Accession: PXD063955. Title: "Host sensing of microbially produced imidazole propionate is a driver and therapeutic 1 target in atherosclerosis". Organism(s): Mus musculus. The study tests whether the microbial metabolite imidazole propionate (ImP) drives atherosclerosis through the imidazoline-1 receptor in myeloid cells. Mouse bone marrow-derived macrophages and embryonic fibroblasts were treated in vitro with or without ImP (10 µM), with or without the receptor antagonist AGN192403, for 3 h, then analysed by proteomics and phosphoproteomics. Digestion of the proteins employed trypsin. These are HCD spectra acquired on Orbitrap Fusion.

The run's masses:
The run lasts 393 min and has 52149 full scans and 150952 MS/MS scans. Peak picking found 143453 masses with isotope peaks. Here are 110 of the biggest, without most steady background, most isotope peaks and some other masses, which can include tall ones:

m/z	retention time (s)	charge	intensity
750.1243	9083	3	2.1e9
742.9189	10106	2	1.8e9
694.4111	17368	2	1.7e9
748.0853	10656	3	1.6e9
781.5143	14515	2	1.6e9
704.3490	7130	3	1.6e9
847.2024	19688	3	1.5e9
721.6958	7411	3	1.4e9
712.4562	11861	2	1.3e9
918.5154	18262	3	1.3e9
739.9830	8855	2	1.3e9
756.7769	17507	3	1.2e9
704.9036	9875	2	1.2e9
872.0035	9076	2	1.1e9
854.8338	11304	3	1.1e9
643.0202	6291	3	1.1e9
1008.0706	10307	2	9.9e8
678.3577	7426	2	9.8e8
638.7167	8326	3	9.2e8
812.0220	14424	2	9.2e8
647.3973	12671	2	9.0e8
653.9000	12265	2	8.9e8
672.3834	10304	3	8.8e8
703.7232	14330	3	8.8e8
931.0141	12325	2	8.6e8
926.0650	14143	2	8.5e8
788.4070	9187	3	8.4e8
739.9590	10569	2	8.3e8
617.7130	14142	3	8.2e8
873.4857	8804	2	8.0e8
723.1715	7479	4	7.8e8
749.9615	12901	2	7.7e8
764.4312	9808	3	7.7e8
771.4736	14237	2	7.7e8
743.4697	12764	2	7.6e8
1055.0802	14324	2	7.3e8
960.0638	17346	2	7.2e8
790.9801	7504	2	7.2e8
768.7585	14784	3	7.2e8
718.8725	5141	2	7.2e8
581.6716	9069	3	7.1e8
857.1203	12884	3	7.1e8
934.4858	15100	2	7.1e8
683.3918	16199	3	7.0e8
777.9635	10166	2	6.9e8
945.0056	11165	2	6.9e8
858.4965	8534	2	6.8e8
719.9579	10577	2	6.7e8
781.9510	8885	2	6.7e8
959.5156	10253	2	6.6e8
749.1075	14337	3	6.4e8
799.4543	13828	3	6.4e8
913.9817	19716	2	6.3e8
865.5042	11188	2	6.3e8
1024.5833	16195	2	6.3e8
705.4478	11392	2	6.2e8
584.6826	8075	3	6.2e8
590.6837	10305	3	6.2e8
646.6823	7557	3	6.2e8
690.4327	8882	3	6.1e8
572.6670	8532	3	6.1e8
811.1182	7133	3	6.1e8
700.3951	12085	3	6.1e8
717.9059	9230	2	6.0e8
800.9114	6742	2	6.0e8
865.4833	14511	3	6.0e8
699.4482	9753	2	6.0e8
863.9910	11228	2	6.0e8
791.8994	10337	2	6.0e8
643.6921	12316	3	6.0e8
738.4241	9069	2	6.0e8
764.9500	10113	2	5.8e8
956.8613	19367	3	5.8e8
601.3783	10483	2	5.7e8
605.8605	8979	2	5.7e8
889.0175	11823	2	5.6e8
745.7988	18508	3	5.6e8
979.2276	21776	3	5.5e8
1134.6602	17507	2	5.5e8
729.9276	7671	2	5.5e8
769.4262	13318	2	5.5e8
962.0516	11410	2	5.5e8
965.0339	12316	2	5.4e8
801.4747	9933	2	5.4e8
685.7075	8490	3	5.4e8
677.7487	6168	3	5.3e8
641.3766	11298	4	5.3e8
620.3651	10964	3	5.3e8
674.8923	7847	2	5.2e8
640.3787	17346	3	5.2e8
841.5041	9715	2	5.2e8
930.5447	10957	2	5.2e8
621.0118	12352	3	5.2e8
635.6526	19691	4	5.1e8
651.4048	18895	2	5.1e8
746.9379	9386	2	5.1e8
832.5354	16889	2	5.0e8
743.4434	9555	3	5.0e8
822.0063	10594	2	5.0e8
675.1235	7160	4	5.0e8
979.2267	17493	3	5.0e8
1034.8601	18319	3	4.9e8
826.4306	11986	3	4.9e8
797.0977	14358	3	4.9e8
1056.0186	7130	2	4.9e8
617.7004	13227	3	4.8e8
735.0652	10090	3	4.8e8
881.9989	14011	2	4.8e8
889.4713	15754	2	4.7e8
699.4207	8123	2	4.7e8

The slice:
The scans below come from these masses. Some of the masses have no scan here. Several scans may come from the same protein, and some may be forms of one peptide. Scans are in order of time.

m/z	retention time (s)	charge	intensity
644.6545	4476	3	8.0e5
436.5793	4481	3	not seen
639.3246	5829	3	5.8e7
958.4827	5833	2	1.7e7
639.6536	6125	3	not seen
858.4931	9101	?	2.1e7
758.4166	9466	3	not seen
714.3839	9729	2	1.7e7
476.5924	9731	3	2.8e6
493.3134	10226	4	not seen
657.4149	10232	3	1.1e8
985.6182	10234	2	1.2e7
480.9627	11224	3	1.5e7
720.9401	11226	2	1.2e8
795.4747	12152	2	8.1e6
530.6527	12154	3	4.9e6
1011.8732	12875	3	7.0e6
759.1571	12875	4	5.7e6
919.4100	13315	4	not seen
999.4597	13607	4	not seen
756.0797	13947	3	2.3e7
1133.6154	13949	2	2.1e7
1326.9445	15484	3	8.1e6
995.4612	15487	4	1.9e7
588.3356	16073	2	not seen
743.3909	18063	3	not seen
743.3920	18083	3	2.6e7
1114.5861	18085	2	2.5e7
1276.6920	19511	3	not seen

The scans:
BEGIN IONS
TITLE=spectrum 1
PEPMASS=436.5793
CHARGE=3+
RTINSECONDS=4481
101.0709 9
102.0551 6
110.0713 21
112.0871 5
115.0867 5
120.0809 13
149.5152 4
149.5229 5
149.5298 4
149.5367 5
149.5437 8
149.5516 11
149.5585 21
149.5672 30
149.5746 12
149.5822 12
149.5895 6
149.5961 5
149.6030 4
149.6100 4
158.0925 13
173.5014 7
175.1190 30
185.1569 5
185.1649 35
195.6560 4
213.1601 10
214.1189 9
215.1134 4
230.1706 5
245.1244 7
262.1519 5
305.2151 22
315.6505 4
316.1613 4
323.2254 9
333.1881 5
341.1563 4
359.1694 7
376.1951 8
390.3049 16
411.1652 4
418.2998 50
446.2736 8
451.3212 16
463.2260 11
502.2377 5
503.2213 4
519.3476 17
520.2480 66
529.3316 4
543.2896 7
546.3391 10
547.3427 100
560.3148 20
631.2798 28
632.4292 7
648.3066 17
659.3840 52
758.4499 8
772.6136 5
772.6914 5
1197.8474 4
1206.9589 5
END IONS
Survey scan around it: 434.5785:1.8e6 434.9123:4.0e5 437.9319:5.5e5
Likeliest peptide: [TMTpro]-LELQGSNSR
Probability correct: 99%
Matched peaks: 101.0709 [immonium Q], 102.0551 [immonium E], 112.0871 [immonium R-NH3], 158.0925 [y1-NH3], 175.1190 [y1], 245.1244 [y2-NH3], 262.1519 [y2], 305.2151 [tag ion], 315.6505 [y6-H2O(2+)], 359.1694 [y3-NH3], 376.1951 [y3], 390.3049 [a1], 418.2998 [b1], 463.2260 [y4], 502.2377 [y5-H2O], 503.2213 [y5-NH3], 519.3476 [a2], 520.2480 [y5], 529.3316 [b2-H2O], 547.3427 [b2], 631.2798 [y6-NH3], 632.4292 [a3], 648.3066 [y6]

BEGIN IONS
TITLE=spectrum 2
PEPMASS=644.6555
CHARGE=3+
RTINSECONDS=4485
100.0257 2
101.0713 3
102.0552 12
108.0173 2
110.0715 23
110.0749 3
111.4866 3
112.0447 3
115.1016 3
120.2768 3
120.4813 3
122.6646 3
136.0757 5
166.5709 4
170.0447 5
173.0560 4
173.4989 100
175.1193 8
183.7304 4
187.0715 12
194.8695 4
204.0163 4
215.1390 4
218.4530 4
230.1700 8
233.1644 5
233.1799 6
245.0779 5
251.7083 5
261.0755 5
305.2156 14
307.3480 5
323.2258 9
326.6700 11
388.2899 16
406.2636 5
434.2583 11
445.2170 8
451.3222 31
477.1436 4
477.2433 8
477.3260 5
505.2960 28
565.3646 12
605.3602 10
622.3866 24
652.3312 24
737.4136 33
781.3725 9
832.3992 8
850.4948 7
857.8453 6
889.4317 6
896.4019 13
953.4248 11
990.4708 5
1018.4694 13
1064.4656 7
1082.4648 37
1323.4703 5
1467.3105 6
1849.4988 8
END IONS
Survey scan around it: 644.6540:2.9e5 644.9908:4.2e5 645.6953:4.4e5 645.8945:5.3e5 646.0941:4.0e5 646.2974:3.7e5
Likeliest peptide: [TMTpro]-EAM[Oxidation]EDGEIDGNK[TMTpro]
Probability correct: 99%
Matched peaks: 102.0552 [immonium E], 173.0560 [DG internal], 187.0715 [GE internal], 245.0779 [ED internal], 305.2156 [tag ion], 406.2636 [a1], 434.2583 [b1], 451.3222 [y1], 505.2960 [b2], 565.3646 [y2], 605.3602 [y3-NH3], 622.3866 [y3], 652.3312 [b3], 737.4136 [y4], 781.3725 [b4], 832.3992 [b5-CH4SO], 850.4948 [y5], 896.4019 [b5], 953.4248 [b6], 1018.4694 [b7-CH4SO], 1064.4656 [b7-H2O], 1082.4648 [b7]

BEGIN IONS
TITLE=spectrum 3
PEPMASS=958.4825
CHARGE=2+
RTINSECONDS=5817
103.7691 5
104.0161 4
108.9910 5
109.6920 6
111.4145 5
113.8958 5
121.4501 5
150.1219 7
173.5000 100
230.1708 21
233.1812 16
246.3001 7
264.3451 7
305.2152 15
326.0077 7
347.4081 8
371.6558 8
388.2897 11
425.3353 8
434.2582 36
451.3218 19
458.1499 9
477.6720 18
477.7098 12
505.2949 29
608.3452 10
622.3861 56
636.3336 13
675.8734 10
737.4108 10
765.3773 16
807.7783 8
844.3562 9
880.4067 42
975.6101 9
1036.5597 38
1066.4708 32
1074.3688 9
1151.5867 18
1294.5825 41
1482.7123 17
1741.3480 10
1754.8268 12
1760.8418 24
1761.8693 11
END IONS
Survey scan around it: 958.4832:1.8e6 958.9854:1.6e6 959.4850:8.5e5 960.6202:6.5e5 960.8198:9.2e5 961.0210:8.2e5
Relative to scan 2, the neutral mass is about 15.99 Da lighter. The peaks in common include that scan's b1, b2, y1, y3 and y4. Shifted by that mass: scan 2's b3 to 636.3336, b4 to 765.3773, b5 to 880.4067, b7 to 1066.4708.
Likeliest peptide: [TMTpro]-EAMEDGEIDGNK[TMTpro]
Probability correct: 99%
Matched peaks: 305.2152 [tag ion], 434.2582 [b1], 451.3218 [y1], 505.2949 [b2], 608.3452 [a3], 622.3861 [y3], 636.3336 [b3], 737.4108 [y4], 765.3773 [b4], 880.4067 [b5], 1036.5597 [y7], 1066.4708 [b7], 1151.5867 [y8], 1294.5825 [b9], 1482.7123 [y11]

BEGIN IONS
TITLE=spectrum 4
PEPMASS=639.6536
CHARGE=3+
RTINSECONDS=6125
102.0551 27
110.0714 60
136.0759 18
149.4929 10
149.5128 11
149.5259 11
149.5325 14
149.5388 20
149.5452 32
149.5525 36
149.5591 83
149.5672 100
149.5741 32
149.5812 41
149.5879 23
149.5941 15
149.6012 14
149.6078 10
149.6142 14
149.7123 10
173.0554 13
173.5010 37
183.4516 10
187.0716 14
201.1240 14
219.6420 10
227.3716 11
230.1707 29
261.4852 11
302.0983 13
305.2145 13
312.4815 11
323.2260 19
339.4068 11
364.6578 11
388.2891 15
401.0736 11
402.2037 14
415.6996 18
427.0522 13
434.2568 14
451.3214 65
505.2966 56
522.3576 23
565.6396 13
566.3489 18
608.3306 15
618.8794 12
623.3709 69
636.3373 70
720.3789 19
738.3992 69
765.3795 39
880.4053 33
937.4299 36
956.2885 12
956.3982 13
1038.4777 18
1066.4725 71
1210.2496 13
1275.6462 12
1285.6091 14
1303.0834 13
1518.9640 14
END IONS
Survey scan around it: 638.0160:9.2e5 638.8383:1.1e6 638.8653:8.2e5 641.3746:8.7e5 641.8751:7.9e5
Against scan 3, the neutral mass is about 0.99 Da heavier. Shared peaks include that scan's b1, b2, b3, b4, b5, b7 and y1. Shifted by that mass: scan 3's y3 to 623.3709, y4 to 738.3992.
Likeliest peptide: [TMTpro]-EAMEDGEIDGN[Deamidated]K[TMTpro]
Probability correct: 99%
Matched peaks: 102.0551 [immonium E], 302.0983 [EDG internal], 305.2145 [tag ion], 434.2568 [b1], 451.3214 [y1], 505.2966 [b2], 566.3489 [y2], 623.3709 [y3], 636.3373 [b3], 738.3992 [y4], 765.3795 [b4], 880.4053 [b5], 937.4299 [b6], 1038.4777 [a7], 1066.4725 [b7]

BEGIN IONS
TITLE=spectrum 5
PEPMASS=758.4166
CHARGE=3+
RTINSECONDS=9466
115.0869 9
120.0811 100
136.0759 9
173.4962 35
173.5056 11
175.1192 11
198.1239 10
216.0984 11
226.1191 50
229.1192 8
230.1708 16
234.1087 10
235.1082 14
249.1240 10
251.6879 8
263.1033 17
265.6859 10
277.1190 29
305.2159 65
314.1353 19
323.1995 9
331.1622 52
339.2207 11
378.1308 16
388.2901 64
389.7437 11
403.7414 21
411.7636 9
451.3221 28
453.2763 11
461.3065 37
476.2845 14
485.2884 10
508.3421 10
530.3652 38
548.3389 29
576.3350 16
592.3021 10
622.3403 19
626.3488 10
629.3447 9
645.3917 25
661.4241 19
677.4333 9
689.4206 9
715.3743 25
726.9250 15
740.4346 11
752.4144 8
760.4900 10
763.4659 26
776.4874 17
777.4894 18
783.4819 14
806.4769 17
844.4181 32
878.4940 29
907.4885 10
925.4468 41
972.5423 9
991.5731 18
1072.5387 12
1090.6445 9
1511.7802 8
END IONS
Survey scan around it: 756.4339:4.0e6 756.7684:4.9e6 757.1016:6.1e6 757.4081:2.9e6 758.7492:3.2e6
Likeliest peptide: FDDPK[TMTpro]FEVIDK[TMTpro]PQS
Probability correct: 99%
Matched peaks: 120.0811 [immonium F], 216.0984 [y2-H2O], 234.1087 [y2], 235.1082 [a2], 263.1033 [b2], 305.2159 [tag ion], 314.1353 [y3-NH3], 331.1622 [y3], 378.1308 [b3], 592.3021 [b7(2+)], 645.3917 [DPK[TMTpro] internal], 661.4241 [IDK[TMTpro] internal], 677.4333 [PK[TMTpro]F internal], 752.4144 [prec-H2O(3+)], 760.4900 [VIDK[TMTpro] internal], 763.4659 [y4], 806.4769 [PK[TMTpro]FE internal], 878.4940 [y5], 907.4885 [b5], 991.5731 [y6], 1090.6445 [y7]

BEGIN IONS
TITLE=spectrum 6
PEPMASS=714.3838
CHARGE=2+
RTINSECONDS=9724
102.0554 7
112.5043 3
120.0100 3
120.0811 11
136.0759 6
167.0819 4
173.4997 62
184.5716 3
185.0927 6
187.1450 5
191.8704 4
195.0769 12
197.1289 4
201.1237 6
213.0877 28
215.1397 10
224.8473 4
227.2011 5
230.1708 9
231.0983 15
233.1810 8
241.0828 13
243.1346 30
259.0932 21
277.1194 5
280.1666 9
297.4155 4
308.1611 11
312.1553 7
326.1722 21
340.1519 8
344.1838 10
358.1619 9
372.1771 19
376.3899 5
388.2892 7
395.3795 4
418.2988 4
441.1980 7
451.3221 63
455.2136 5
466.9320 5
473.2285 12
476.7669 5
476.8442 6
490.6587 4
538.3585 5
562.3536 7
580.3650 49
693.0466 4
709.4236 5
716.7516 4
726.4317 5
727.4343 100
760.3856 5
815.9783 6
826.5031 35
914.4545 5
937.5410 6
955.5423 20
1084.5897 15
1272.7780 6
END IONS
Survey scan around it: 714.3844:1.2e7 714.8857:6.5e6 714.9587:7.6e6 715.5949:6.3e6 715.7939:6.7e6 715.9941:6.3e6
Likeliest peptide: ETLEEVFEK[TMTpro]
Probability correct: 99%
Matched peaks: 102.0554 [a1], 120.0811 [immonium F], 187.1450 [TL-CO internal], 197.1289 [TL-H2O internal], 213.0877 [b2-H2O], 215.1397 [TL internal], 231.0983 [b2], 241.0828 [EE-H2O internal], 243.1346 [LE internal], 259.0932 [EE internal], 277.1194 [FE internal], 326.1722 [b3-H2O], 340.1519 [EEV-H2O internal], 344.1838 [b3], 358.1619 [EEV internal], 372.1771 [LEE internal], 451.3221 [y1], 455.2136 [b4-H2O], 473.2285 [b4], 562.3536 [y2-H2O], 580.3650 [y2], 709.4236 [y3-H2O], 727.4343 [y3], 826.5031 [y4], 937.5410 [y5-H2O], 955.5423 [y5], 1084.5897 [y6]

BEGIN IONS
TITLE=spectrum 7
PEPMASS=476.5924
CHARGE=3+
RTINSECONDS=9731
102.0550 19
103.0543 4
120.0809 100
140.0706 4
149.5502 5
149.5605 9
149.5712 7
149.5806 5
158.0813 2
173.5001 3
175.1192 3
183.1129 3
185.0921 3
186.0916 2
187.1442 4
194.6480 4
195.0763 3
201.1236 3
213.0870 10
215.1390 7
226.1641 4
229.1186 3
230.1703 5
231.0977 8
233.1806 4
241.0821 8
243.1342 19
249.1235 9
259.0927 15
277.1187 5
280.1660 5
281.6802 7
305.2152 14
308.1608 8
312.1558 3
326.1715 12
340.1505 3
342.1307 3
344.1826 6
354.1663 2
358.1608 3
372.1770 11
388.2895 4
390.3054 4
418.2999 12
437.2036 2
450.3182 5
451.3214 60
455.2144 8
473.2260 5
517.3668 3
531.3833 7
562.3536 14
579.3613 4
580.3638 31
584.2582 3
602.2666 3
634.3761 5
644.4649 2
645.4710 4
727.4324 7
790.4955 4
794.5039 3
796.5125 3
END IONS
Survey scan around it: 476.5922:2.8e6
Same neutral mass as scan 6, at another charge and at about the same time. Recurring here: that scan's b2, b3, b4, y1, y2 and y3.
Likeliest peptide: ETLEEVFEK[TMTpro]
Probability correct: 99%
Matched peaks: 102.0550 [a1], 120.0809 [immonium F], 187.1442 [TL-CO internal], 201.1236 [EV-CO internal], 213.0870 [b2-H2O], 215.1390 [TL internal], 226.1641 [y1(2+)], 229.1186 [EV internal], 231.0977 [b2], 241.0821 [EE-H2O internal], 243.1342 [LE internal], 249.1235 [FE-CO internal], 259.0927 [EE internal], 277.1187 [FE internal], 281.6802 [y2-H2O(2+)], 305.2152 [tag ion], 326.1715 [b3-H2O], 340.1505 [EEV-H2O internal], 344.1826 [b3], 354.1663 [LEE-H2O internal], 358.1608 [EEV internal], 372.1770 [LEE internal], 451.3214 [y1], 455.2144 [b4-H2O], 473.2260 [b4], 562.3536 [y2-H2O], 580.3638 [y2], 584.2582 [b5-H2O], 602.2666 [b5], 727.4324 [y3]

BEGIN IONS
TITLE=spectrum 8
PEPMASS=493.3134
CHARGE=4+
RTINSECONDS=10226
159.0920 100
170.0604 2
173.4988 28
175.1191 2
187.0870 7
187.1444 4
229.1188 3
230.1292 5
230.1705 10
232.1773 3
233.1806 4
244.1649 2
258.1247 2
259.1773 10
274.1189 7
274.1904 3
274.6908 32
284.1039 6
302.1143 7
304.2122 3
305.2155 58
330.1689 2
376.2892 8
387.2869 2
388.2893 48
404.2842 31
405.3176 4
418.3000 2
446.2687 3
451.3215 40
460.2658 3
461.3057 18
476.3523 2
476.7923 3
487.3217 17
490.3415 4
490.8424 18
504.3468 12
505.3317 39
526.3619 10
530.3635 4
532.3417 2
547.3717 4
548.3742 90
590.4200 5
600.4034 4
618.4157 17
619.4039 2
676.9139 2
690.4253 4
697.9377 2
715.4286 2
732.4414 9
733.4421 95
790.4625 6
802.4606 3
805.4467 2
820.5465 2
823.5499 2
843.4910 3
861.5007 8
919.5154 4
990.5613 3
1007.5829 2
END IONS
Likeliest peptide: [TMTpro]-VTLDWAK[TMTpro]PK[TMTpro]
Probability correct: 99%
Matched peaks: 159.0920 [immonium W], 229.1188 [LD internal], 230.1292 [WA-CO internal], 258.1247 [WA internal], 274.1189 [DW-CO internal], 274.6908 [y2(2+)], 302.1143 [DW internal], 305.2155 [tag ion], 330.1689 [TLD internal], 376.2892 [a1], 404.2842 [b1], 451.3215 [y1], 476.3523 [AK[TMTpro]-CO internal], 487.3217 [b2-H2O], 490.8424 [y3(2+)], 504.3468 [AK[TMTpro] internal], 505.3317 [b2], 526.3619 [y4(2+)], 530.3635 [y2-H2O], 548.3742 [y2], 590.4200 [a3], 600.4034 [b3-H2O], 618.4157 [b3], 619.4039 [y5(2+)], 676.9139 [y6(2+)], 690.4253 [WAK[TMTpro] internal], 715.4286 [b4-H2O], 733.4421 [b4], 919.5154 [b5], 990.5613 [b6]

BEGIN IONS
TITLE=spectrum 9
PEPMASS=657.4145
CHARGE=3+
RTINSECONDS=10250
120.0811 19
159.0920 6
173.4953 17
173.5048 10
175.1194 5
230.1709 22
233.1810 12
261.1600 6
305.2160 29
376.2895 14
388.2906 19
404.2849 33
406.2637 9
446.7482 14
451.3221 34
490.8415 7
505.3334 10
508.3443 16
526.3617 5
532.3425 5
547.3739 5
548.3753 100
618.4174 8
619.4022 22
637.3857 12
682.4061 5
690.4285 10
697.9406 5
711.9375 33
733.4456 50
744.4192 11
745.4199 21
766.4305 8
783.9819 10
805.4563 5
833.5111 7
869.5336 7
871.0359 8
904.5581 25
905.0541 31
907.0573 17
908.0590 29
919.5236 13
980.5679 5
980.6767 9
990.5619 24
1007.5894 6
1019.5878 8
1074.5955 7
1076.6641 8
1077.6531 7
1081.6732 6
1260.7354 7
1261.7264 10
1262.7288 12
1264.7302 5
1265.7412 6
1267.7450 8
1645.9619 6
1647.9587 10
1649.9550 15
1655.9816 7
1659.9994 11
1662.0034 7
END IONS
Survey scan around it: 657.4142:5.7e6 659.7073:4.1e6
The same neutral mass as scan 8, at another charge and at about the same time. Recurring here: that scan's b4, b5, b6, y1, y2, y3(2+), y4(2+) and y5(2+).
Likeliest peptide: [TMTpro]-VTLDWAK[TMTpro]PK[TMTpro]
Probability correct: 99%
Matched peaks: 159.0920 [immonium W], 305.2160 [tag ion], 376.2895 [a1], 404.2849 [b1], 451.3221 [y1], 490.8415 [y3(2+)], 505.3334 [b2], 526.3617 [y4(2+)], 548.3753 [y2], 618.4174 [b3], 619.4022 [y5(2+)], 690.4285 [WAK[TMTpro] internal], 711.9375 [b7(2+)], 733.4456 [b4], 783.9819 [y8(2+)], 805.4563 [DWAK[TMTpro] internal], 919.5236 [b5], 980.6767 [y3], 990.5619 [b6]
Another precursor seems to contribute: [TMTpro]-TPAGNFVTLEEGK[TMTpro], charge 3, m/z 657.71; its peaks: 508.3443 [y2], 637.3857 [y3], 745.4199 [b5], 766.4305 [y4], 980.5679 [y6]

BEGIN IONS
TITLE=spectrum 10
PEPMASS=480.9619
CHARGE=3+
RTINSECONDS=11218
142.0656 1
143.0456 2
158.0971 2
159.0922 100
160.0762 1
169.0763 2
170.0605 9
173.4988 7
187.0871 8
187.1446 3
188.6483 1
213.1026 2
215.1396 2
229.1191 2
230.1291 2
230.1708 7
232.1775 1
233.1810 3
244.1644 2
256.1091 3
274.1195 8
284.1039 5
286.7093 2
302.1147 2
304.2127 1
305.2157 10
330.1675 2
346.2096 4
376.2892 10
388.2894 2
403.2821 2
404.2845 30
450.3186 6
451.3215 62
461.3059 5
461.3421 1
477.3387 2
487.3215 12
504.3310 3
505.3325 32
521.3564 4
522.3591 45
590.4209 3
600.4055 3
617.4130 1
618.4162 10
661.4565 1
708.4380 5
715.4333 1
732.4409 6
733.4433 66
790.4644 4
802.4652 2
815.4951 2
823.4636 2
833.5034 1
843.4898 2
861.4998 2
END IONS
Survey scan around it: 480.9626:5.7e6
Against scan 9, the neutral mass is about 529.36 Da lighter. The peaks in common include scan 9's b1, b2, b3, b4 and y1.
Likeliest peptide: [TMTpro]-VTLDWAK[TMTpro]
Probability correct: 99%
Matched peaks: 159.0922 [immonium W], 187.1446 [TL-CO internal], 215.1396 [TL internal], 229.1191 [LD internal], 274.1195 [DW-CO internal], 302.1147 [DW internal], 305.2157 [tag ion], 330.1675 [TLD internal], 346.2096 [y3-NH3(2+)], 376.2892 [a1], 404.2845 [b1], 451.3215 [y1], 477.3387 [a2], 487.3215 [b2-H2O], 505.3325 [b2], 522.3591 [y2], 590.4209 [a3], 600.4055 [b3-H2O], 618.4162 [b3], 708.4380 [y3], 715.4333 [b4-H2O], 733.4433 [b4], 823.4636 [y4]

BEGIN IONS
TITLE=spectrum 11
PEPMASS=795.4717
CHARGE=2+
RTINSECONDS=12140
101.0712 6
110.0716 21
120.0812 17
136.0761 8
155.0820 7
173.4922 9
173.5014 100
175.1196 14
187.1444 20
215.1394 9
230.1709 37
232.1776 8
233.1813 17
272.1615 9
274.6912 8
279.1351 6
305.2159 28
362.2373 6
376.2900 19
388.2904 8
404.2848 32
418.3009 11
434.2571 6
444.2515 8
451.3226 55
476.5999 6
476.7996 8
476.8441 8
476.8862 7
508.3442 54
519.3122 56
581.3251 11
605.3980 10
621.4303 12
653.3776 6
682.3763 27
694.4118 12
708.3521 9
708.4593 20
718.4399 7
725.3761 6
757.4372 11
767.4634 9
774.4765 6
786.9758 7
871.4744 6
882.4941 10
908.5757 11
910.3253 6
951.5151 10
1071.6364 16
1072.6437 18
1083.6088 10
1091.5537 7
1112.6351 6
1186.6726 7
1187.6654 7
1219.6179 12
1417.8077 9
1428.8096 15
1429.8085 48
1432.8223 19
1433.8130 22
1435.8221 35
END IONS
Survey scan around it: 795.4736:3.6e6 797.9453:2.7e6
Likeliest peptide: [TMTpro]-VDYLSSLGK[TMTpro]
Probability correct: 99%
Matched peaks: 136.0761 [immonium Y], 305.2159 [tag ion], 376.2900 [a1], 404.2848 [b1], 451.3226 [y1], 508.3442 [y2], 519.3122 [b2], 621.4303 [y3], 682.3763 [b3], 708.4593 [y4], 882.4941 [b5], 908.5757 [y6], 951.5151 [b6-H2O], 1071.6364 [y7], 1072.6437 [y7 M+1], 1186.6726 [y8]

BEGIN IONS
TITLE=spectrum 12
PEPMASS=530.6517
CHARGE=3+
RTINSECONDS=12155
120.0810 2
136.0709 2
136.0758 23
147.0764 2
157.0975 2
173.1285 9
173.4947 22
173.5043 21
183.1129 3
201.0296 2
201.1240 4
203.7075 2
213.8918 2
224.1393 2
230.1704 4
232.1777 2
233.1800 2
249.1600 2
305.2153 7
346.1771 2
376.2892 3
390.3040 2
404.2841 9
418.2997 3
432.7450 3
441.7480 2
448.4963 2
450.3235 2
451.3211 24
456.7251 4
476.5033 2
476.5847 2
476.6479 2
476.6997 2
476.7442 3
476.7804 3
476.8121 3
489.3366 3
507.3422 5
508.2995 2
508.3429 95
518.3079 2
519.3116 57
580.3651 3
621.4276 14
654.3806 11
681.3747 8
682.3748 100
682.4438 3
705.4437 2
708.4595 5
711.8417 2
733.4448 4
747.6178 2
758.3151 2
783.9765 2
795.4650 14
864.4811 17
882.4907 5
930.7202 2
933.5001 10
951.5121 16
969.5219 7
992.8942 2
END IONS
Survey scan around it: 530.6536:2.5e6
The same neutral mass as scan 11, in a different charge state and at about the same time. Shared peaks include that scan's b1, b2, b3, b5, y1, y2, y3 and y4.
Likeliest peptide: [TMTpro]-VDYLSSLGK[TMTpro]
Probability correct: 99%
Matched peaks: 136.0758 [immonium Y], 173.1285 [LS-CO internal], 183.1129 [LS-H2O internal], 201.1240 [LS internal], 305.2153 [tag ion], 376.2892 [a1], 404.2841 [b1], 451.3211 [y1], 508.3429 [y2], 519.3116 [b2], 621.4276 [y3], 654.3806 [a3], 682.3748 [b3], 708.4595 [y4], 795.4650 [b4], 864.4811 [b5-H2O], 882.4907 [b5], 951.5121 [b6-H2O], 969.5219 [b6]

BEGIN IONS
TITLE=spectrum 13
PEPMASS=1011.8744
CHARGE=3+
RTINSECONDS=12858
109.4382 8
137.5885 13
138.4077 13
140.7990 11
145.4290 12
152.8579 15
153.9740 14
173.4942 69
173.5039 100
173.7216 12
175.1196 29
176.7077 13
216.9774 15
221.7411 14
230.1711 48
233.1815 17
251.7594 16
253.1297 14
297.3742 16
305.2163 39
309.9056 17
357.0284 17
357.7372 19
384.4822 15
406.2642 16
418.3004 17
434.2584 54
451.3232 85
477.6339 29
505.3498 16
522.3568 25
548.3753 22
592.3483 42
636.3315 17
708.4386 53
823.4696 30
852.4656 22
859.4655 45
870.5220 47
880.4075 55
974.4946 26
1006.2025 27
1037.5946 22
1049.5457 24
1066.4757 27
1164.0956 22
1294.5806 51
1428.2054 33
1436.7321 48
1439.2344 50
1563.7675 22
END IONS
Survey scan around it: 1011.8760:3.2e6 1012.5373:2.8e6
Relative to scan 3, this peptide measures about 1117.65 Da heavier. Shared peaks include scan 3's b1, b3, b5, b7, b9 and y1.
Likeliest peptide: [TMTpro]-EAMEDGEIDGNK[TMTpro]VTLDWAK[TMTpro]
Probability correct: 99%
Matched peaks: 305.2163 [tag ion], 406.2642 [a1], 434.2584 [b1], 451.3232 [y1], 522.3568 [y2], 636.3315 [b3], 708.4386 [y3], 823.4696 [y4], 870.5220 [y10(2+)], 880.4075 [b5], 1006.2025 [prec-NH3(3+)], 1037.5946 [y6], 1049.5457 [b14(2+)], 1066.4757 [b7], 1294.5806 [b9]

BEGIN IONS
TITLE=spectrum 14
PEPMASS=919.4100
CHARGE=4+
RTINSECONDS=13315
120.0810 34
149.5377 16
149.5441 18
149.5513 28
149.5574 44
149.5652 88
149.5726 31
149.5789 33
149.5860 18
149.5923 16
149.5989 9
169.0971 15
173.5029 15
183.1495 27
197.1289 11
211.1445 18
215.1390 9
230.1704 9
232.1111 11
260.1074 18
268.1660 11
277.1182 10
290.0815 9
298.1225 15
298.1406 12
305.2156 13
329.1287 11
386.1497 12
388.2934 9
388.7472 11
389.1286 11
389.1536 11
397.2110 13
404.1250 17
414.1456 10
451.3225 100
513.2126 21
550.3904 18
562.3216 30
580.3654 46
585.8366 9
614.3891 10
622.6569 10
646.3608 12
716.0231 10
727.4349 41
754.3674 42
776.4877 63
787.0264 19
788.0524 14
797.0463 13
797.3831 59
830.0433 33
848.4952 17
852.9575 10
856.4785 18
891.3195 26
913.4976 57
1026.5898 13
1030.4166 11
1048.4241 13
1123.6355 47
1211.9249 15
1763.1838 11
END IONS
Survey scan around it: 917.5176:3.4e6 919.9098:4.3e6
Likeliest peptide: VC[Carbamidomethyl]ELDESNTPMC[Carbamidomethyl]VC[Carbamidomethyl]QDPTSC[Carbamidomethyl]PAPIGEFEK[TMTpro]
Probability correct: 90%
Matched peaks: 120.0810 [immonium F], 232.1111 [a2], 260.1074 [b2], 268.1660 [PIG internal], 305.2156 [tag ion], 329.1287 [C[Carbamidomethyl]PA internal], 389.1536 [b3], 397.2110 [PIGE internal], 404.1250 [C[Carbamidomethyl]QD internal], 451.3225 [y1], 562.3216 [y7(2+)], 580.3654 [y2], 646.3608 [y9(2+)], 727.4349 [y3], 856.4785 [y4], 913.4976 [y5], 1026.5898 [y6], 1030.4166 [b9-H2O], 1048.4241 [b9], 1123.6355 [y7]

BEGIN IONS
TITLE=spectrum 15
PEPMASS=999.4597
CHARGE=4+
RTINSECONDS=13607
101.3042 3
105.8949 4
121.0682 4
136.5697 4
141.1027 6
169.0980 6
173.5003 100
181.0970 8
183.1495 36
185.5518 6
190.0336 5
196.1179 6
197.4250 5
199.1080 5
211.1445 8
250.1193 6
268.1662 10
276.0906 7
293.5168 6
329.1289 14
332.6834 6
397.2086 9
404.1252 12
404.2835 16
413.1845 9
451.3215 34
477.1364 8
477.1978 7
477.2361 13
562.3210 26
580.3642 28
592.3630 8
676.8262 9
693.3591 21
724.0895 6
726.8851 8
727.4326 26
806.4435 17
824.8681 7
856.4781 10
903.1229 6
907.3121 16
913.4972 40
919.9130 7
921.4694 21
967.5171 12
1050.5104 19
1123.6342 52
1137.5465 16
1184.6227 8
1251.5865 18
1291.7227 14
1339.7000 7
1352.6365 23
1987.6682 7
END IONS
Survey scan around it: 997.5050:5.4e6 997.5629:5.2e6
Compared with scan 14, this peptide measures about 320.20 Da heavier. The peaks in common include scan 14's y1, y2, y3, y4, y5, y7 and y7(2+).
Likeliest peptide: [TMTpro]-VC[Carbamidomethyl]ELDESNTPM[Oxidation]C[Carbamidomethyl]VC[Carbamidomethyl]QDPTSC[Carbamidomethyl]PAPIGEFEK[TMTpro]
Probability correct: 99%
Matched peaks: 141.1027 [PA-CO internal], 169.0980 [PA internal], 181.0970 [TP-H2O internal], 183.1495 [PI-CO internal], 199.1080 [TP internal], 211.1445 [PI internal], 268.1662 [PIG internal], 329.1289 [C[Carbamidomethyl]PA internal], 397.2086 [PIGE internal], 404.1252 [C[Carbamidomethyl]QD internal], 404.2835 [b1], 451.3215 [y1], 562.3210 [y7(2+)], 580.3642 [y2], 693.3591 [b3], 727.4326 [y3], 806.4435 [b4], 856.4781 [y4], 913.4972 [y5], 921.4694 [b5], 1050.5104 [b6], 1123.6342 [y7], 1137.5465 [b7], 1251.5865 [b8], 1291.7227 [y9], 1352.6365 [b9]

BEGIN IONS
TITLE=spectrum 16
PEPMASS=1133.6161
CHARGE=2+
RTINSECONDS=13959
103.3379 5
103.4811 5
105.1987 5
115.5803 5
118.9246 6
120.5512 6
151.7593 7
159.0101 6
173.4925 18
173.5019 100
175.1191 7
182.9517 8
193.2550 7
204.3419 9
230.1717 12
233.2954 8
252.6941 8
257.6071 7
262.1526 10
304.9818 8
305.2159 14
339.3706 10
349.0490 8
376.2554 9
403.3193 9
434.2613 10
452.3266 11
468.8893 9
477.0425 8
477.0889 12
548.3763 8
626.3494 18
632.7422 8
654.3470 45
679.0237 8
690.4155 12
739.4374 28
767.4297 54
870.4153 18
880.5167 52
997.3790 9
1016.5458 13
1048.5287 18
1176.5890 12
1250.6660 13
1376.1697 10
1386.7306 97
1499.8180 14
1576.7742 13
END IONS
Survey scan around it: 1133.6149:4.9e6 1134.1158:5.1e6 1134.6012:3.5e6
Likeliest peptide: [TMTpro]-EGYIIPLQGPSLTTTESR
Probability correct: 90%
Matched peaks: 175.1191 [y1], 262.1526 [y2], 305.2159 [tag ion], 434.2613 [b1], 626.3494 [a3], 654.3470 [b3], 739.4374 [a4], 767.4297 [b4], 880.5167 [b5], 1048.5287 [y10], 1176.5890 [y11], 1386.7306 [y13], 1499.8180 [y14]

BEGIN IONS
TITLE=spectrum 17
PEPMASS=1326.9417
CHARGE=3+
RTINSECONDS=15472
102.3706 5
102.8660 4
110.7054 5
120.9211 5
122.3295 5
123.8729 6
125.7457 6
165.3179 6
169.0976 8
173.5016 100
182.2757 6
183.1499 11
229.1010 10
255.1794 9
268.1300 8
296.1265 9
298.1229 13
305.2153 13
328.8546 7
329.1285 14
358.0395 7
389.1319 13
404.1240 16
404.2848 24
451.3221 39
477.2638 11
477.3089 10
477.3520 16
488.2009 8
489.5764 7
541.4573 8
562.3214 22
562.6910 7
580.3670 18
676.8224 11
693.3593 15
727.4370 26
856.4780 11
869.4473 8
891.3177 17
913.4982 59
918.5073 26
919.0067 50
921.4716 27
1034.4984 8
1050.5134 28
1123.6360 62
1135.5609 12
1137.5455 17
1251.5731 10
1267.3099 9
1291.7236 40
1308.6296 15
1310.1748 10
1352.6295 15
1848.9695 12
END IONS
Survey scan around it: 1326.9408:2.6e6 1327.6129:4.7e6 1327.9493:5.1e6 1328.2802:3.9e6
Against scan 14, the neutral mass is about 304.19 Da heavier. The peaks in common include that scan's y1, y2, y3, y4, y5, y7 and y7(2+). Moved by the same mass: that scan's b3 to 693.3593, b9 to 1352.6295.
Likeliest peptide: [TMTpro]-VC[Carbamidomethyl]ELDESNTPMC[Carbamidomethyl]VC[Carbamidomethyl]QDPTSC[Carbamidomethyl]PAPIGEFEK[TMTpro]
Probability correct: 99%
Matched peaks: 169.0976 [PA internal], 229.1010 [PM internal], 305.2153 [tag ion], 329.1285 [C[Carbamidomethyl]PA internal], 389.1319 [PMC[Carbamidomethyl] internal], 404.1240 [C[Carbamidomethyl]QD internal], 404.2848 [b1], 451.3221 [y1], 488.2009 [PMC[Carbamidomethyl]V internal], 562.3214 [y7(2+)], 580.3670 [y2], 693.3593 [b3], 727.4370 [y3], 856.4780 [y4], 913.4982 [y5], 921.4716 [b5], 1050.5134 [b6], 1123.6360 [y7], 1137.5455 [b7], 1291.7236 [y9], 1352.6295 [b9]

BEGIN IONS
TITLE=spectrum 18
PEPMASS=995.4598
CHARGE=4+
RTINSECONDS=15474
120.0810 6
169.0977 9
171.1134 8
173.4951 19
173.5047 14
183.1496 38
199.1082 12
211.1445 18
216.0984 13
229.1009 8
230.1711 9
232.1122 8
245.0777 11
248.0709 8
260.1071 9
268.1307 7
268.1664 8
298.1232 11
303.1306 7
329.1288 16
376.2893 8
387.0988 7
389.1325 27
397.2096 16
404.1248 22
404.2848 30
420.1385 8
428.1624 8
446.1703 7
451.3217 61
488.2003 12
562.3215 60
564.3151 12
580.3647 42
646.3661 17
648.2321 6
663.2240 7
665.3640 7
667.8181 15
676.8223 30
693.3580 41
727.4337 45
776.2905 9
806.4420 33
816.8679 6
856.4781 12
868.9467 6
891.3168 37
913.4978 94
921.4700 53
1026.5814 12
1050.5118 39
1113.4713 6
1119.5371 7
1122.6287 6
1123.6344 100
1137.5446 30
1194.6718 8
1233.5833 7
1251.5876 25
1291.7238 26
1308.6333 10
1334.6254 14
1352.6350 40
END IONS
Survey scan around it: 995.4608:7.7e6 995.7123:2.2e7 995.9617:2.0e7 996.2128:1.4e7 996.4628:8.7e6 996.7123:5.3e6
Same neutral mass as scan 17, in a different charge state and at about the same time. Recurring here: scan 17's y1, y2, y3, y4, y5, y7, y7(2+) and y9.
Likeliest peptide: [TMTpro]-VC[Carbamidomethyl]ELDESNTPMC[Carbamidomethyl]VC[Carbamidomethyl]QDPTSC[Carbamidomethyl]PAPIGEFEK[TMTpro]
Probability correct: 99%
Matched peaks: 120.0810 [immonium F], 169.0977 [PA internal], 171.1134 [IG internal], 183.1496 [PI-CO internal], 199.1082 [TP internal], 211.1445 [PI internal], 216.0984 [NT internal], 229.1009 [PM internal], 232.1122 [C[Carbamidomethyl]V-CO internal], 245.0777 [DE internal], 248.0709 [SC[Carbamidomethyl] internal], 260.1071 [C[Carbamidomethyl]V internal], 268.1664 [PIG internal], 303.1306 [SNT internal], 329.1288 [C[Carbamidomethyl]PA internal], 376.2893 [a1], 389.1325 [PMC[Carbamidomethyl] internal], 397.2096 [PIGE internal], 404.1248 [C[Carbamidomethyl]QD internal], 404.2848 [b1], 420.1385 [C[Carbamidomethyl]VC[Carbamidomethyl] internal], 446.1703 [PTSC[Carbamidomethyl] internal], 451.3217 [y1], 488.2003 [PMC[Carbamidomethyl]V internal], 562.3215 [y7(2+)], 564.3151 [b2], 580.3647 [y2], 646.3661 [y9(2+)], 648.2321 [PMC[Carbamidomethyl]VC[Carbamidomethyl] internal], 665.3640 [a3], 693.3580 [b3], 727.4337 [y3], 776.2905 [PMC[Carbamidomethyl]VC[Carbamidomethyl]Q internal], 806.4420 [b4], 856.4781 [y4], 868.9467 [y13(2+)], 913.4978 [y5], 921.4700 [b5], 1026.5814 [y6], 1050.5118 [b6], 1119.5371 [b7-H2O], 1123.6344 [y7], 1137.5446 [b7], 1194.6718 [y8], 1233.5833 [b8-H2O], 1251.5876 [b8], 1291.7238 [y9], 1334.6254 [b9-H2O], 1352.6350 [b9]

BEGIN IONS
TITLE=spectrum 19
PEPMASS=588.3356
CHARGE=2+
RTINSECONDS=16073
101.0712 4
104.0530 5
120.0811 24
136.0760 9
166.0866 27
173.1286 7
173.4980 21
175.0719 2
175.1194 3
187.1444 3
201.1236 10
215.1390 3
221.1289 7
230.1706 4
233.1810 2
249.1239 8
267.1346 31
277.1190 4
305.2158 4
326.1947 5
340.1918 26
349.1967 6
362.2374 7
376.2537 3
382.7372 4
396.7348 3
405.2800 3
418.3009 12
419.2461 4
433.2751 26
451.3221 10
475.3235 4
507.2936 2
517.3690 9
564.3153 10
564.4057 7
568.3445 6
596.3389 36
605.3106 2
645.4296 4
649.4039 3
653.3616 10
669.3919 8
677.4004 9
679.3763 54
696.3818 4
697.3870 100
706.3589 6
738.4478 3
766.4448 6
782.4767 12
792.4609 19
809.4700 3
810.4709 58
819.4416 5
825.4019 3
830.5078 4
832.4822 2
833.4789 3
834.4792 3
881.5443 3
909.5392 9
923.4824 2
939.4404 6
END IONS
Likeliest peptide: [TMTpro]-GAYTLVTF
Probability correct: 99%
Matched peaks: 120.0811 [immonium F], 136.0760 [immonium Y], 166.0866 [y1], 173.1286 [VT-CO internal], 187.1444 [TL-CO internal], 201.1236 [VT internal], 215.1390 [TL internal], 249.1239 [y2-H2O], 267.1346 [y2], 305.2158 [tag ion], 362.2374 [b1], 405.2800 [a2], 433.2751 [b2], 568.3445 [a3], 596.3389 [b3], 669.3919 [a4], 679.3763 [b4-H2O], 697.3870 [b4], 782.4767 [a5], 792.4609 [b5-H2O], 810.4709 [b5], 881.5443 [a6], 909.5392 [b6]

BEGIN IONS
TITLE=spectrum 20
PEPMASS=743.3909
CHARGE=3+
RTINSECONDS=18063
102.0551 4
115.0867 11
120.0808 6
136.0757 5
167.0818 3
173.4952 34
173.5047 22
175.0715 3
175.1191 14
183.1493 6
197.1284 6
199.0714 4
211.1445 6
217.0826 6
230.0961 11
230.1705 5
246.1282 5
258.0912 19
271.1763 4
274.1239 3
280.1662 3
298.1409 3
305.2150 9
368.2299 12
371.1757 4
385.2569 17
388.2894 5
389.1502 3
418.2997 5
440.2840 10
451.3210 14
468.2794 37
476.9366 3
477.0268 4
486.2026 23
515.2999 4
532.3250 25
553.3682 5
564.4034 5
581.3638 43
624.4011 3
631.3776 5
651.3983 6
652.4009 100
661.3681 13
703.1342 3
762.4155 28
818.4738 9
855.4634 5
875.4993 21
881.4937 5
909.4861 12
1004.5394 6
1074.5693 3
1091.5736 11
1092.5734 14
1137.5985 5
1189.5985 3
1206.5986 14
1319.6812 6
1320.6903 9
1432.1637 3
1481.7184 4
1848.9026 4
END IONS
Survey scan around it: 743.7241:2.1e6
Likeliest peptide: [TMTpro]-YIAPC[Carbamidomethyl]LDSELTEFPLR
Probability correct: 99%
Matched peaks: 102.0551 [immonium E], 120.0808 [immonium F], 136.0757 [immonium Y], 175.1191 [y1], 183.1493 [PL-CO internal], 199.0714 [SE-H2O internal], 211.1445 [PL internal], 217.0826 [SE internal], 230.0961 [PC[Carbamidomethyl]-CO internal], 246.1282 [C[Carbamidomethyl]L-CO internal], 258.0912 [PC[Carbamidomethyl] internal], 271.1763 [y2-NH3], 274.1239 [C[Carbamidomethyl]L internal], 305.2150 [tag ion], 368.2299 [y3-NH3], 371.1757 [PC[Carbamidomethyl]L internal], 385.2569 [y3], 389.1502 [C[Carbamidomethyl]LD internal], 440.2840 [a1], 468.2794 [b1], 486.2026 [PC[Carbamidomethyl]LD internal], 515.2999 [y4-NH3], 532.3250 [y4], 553.3682 [a2], 581.3638 [b2], 624.4011 [a3], 652.4009 [b3], 661.3681 [y5], 762.4155 [y6], 875.4993 [y7], 881.4937 [a5], 909.4861 [b5], 1004.5394 [y8], 1091.5736 [y9], 1092.5734 [y9 M+1], 1137.5985 [b7], 1206.5986 [y10], 1319.6812 [y11], 1320.6903 [y11 M+1]

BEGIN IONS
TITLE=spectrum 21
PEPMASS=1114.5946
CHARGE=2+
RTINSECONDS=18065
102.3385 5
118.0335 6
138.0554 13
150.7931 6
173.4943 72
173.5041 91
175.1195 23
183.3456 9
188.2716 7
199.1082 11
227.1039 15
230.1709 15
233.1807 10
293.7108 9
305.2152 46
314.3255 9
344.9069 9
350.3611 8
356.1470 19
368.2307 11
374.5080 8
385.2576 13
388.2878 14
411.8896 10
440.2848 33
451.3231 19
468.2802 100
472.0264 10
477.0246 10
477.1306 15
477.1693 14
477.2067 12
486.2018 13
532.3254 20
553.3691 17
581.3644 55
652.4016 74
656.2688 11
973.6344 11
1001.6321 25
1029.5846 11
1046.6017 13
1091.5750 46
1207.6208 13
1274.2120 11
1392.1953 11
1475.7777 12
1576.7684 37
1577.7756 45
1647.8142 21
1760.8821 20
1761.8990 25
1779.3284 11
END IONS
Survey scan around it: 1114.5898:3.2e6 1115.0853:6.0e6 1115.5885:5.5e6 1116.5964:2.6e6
Same neutral mass as scan 20, in a different charge state and at about the same time. Shared peaks include that scan's b1, b2, b3, y1, y3, y4 and y9.
Likeliest peptide: [TMTpro]-YIAPC[Carbamidomethyl]LDSELTEFPLR
Probability correct: 90%
Matched peaks: 175.1195 [y1], 305.2152 [tag ion], 368.2307 [y3-NH3], 385.2576 [y3], 440.2848 [a1], 468.2802 [b1], 486.2018 [PC[Carbamidomethyl]LD internal], 532.3254 [y4], 553.3691 [a2], 581.3644 [b2], 652.4016 [b3], 1091.5750 [y9], 1576.7684 [y13], 1577.7756 [y13 M+1], 1647.8142 [y14], 1760.8821 [y15], 1761.8990 [y15 M+1]

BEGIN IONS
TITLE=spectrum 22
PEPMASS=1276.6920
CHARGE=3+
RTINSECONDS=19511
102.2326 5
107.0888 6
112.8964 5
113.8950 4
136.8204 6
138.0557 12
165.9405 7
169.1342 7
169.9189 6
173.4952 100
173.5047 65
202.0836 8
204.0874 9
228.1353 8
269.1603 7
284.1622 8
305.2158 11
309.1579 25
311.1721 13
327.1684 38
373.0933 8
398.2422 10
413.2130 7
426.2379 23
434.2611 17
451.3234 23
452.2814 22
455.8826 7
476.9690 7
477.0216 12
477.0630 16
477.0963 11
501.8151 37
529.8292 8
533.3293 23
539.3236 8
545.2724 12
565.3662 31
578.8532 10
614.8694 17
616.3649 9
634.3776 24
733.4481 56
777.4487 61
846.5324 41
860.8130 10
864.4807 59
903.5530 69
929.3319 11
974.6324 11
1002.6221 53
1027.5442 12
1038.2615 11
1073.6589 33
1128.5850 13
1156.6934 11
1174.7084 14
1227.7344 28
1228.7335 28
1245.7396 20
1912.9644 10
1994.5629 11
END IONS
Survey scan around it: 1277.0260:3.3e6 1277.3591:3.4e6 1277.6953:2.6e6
Likeliest peptide: [TMTpro]-EVTVLGVATAPTQVLSN[Deamidated]GIPVSNFTYSPDNK[TMTpro]
Probability correct: 70%
Alternative assignments: [TMTpro]-EVTVLGVATAPTQVLSNGIPVSN[Deamidated]FTYSPDNK[TMTpro] - 10%
Matched peaks under the best match: 202.0836 [SN internal], 228.1353 [QV internal], 284.1622 [PVS internal], 305.2158 [tag ion], 309.1579 [PTQ-H2O internal], 327.1684 [PTQ internal], 426.2379 [PTQV internal], 434.2611 [b1], 451.3234 [y1], 533.3293 [b2], 539.3236 [PTQVL internal], 545.2724 [PVSNF internal], 565.3662 [y2], 616.3649 [b3-H2O], 634.3776 [b3], 733.4481 [b4], 777.4487 [y4], 846.5324 [b5], 864.4807 [y5], 903.5530 [b6], 974.6324 [a7], 1002.6221 [b7], 1027.5442 [y6], 1073.6589 [b8], 1128.5850 [y7], 1156.6934 [b9-H2O], 1174.7084 [b9], 1227.7344 [b10-H2O], 1228.7335 [b10-H2O M+1], 1245.7396 [b10]

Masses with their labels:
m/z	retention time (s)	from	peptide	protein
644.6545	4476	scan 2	[TMTpro]-EAM[Oxidation]EDGEIDGNK[TMTpro]	Ncl
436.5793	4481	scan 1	[TMTpro]-LELQGSNSR	Ncl
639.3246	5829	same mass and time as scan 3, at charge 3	[TMTpro]-EAMEDGEIDGNK[TMTpro]	Ncl
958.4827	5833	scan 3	[TMTpro]-EAMEDGEIDGNK[TMTpro]	Ncl
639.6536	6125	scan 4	[TMTpro]-EAMEDGEIDGN[Deamidated]K[TMTpro]	Ncl
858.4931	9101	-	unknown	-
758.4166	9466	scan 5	FDDPK[TMTpro]FEVIDK[TMTpro]PQS	Atp5pf
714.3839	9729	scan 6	ETLEEVFEK[TMTpro]	Ncl
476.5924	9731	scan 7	ETLEEVFEK[TMTpro]	Ncl
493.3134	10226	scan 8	[TMTpro]-VTLDWAK[TMTpro]PK[TMTpro]	Ncl
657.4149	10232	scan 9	[TMTpro]-VTLDWAK[TMTpro]PK[TMTpro]	Ncl
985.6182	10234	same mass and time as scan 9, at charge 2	[TMTpro]-VTLDWAK[TMTpro]PK[TMTpro]	Ncl
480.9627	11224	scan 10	[TMTpro]-VTLDWAK[TMTpro]	Ncl
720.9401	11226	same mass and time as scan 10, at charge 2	[TMTpro]-VTLDWAK[TMTpro]	Ncl
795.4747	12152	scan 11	[TMTpro]-VDYLSSLGK[TMTpro]	Flot2
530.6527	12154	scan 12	[TMTpro]-VDYLSSLGK[TMTpro]	Flot2
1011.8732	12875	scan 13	[TMTpro]-EAMEDGEIDGNK[TMTpro]VTLDWAK[TMTpro]	Ncl
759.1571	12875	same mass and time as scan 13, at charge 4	[TMTpro]-EAMEDGEIDGNK[TMTpro]VTLDWAK[TMTpro]	Ncl
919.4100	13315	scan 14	VC[Carbamidomethyl]ELDESNTPMC[Carbamidomethyl]VC[Carbamidomethyl]QDPTSC[Carbamidomethyl]PAPIGEFEK[TMTpro]	Sparc
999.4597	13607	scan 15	[TMTpro]-VC[Carbamidomethyl]ELDESNTPM[Oxidation]C[Carbamidomethyl]VC[Carbamidomethyl]QDPTSC[Carbamidomethyl]PAPIGEFEK[TMTpro]	Sparc
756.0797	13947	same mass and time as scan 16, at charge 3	[TMTpro]-EGYIIPLQGPSLTTTESR	Gaa
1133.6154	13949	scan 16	[TMTpro]-EGYIIPLQGPSLTTTESR	Gaa
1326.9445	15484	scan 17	[TMTpro]-VC[Carbamidomethyl]ELDESNTPMC[Carbamidomethyl]VC[Carbamidomethyl]QDPTSC[Carbamidomethyl]PAPIGEFEK[TMTpro]	Sparc
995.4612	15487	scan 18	[TMTpro]-VC[Carbamidomethyl]ELDESNTPMC[Carbamidomethyl]VC[Carbamidomethyl]QDPTSC[Carbamidomethyl]PAPIGEFEK[TMTpro]	Sparc
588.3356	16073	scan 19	[TMTpro]-GAYTLVTF	Gaa
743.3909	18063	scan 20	[TMTpro]-YIAPC[Carbamidomethyl]LDSELTEFPLR	Sparc
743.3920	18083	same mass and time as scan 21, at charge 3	[TMTpro]-YIAPC[Carbamidomethyl]LDSELTEFPLR	Sparc
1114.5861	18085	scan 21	[TMTpro]-YIAPC[Carbamidomethyl]LDSELTEFPLR	Sparc
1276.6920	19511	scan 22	[TMTpro]-EVTVLGVATAPTQVLSN[Deamidated]GIPVSNFTYSPDNK[TMTpro] (uncertain)	Gaa, if the peptide is right

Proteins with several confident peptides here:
- Scans 1, 2, 3, 4, 6, 7, 8, 9, 10 and 13: 6 peptides of Nucleolin (Ncl, P09405). These scans cover residues 501-509, 556-564 and 625-645 of its 707 residues.
- Scans 14, 15, 17, 18, 20 and 21: 2 peptides of SPARC (Sparc, P07214). These scans cover residues 81-109 and 150-165 of its 302 residues.
- Scans 16 and 19: 2 peptides of Lysosomal alpha-glucosidase (Gaa, P70699). These scans cover residues 821-838 and 872-879 of its 953 residues. Scan 22 may belong here too.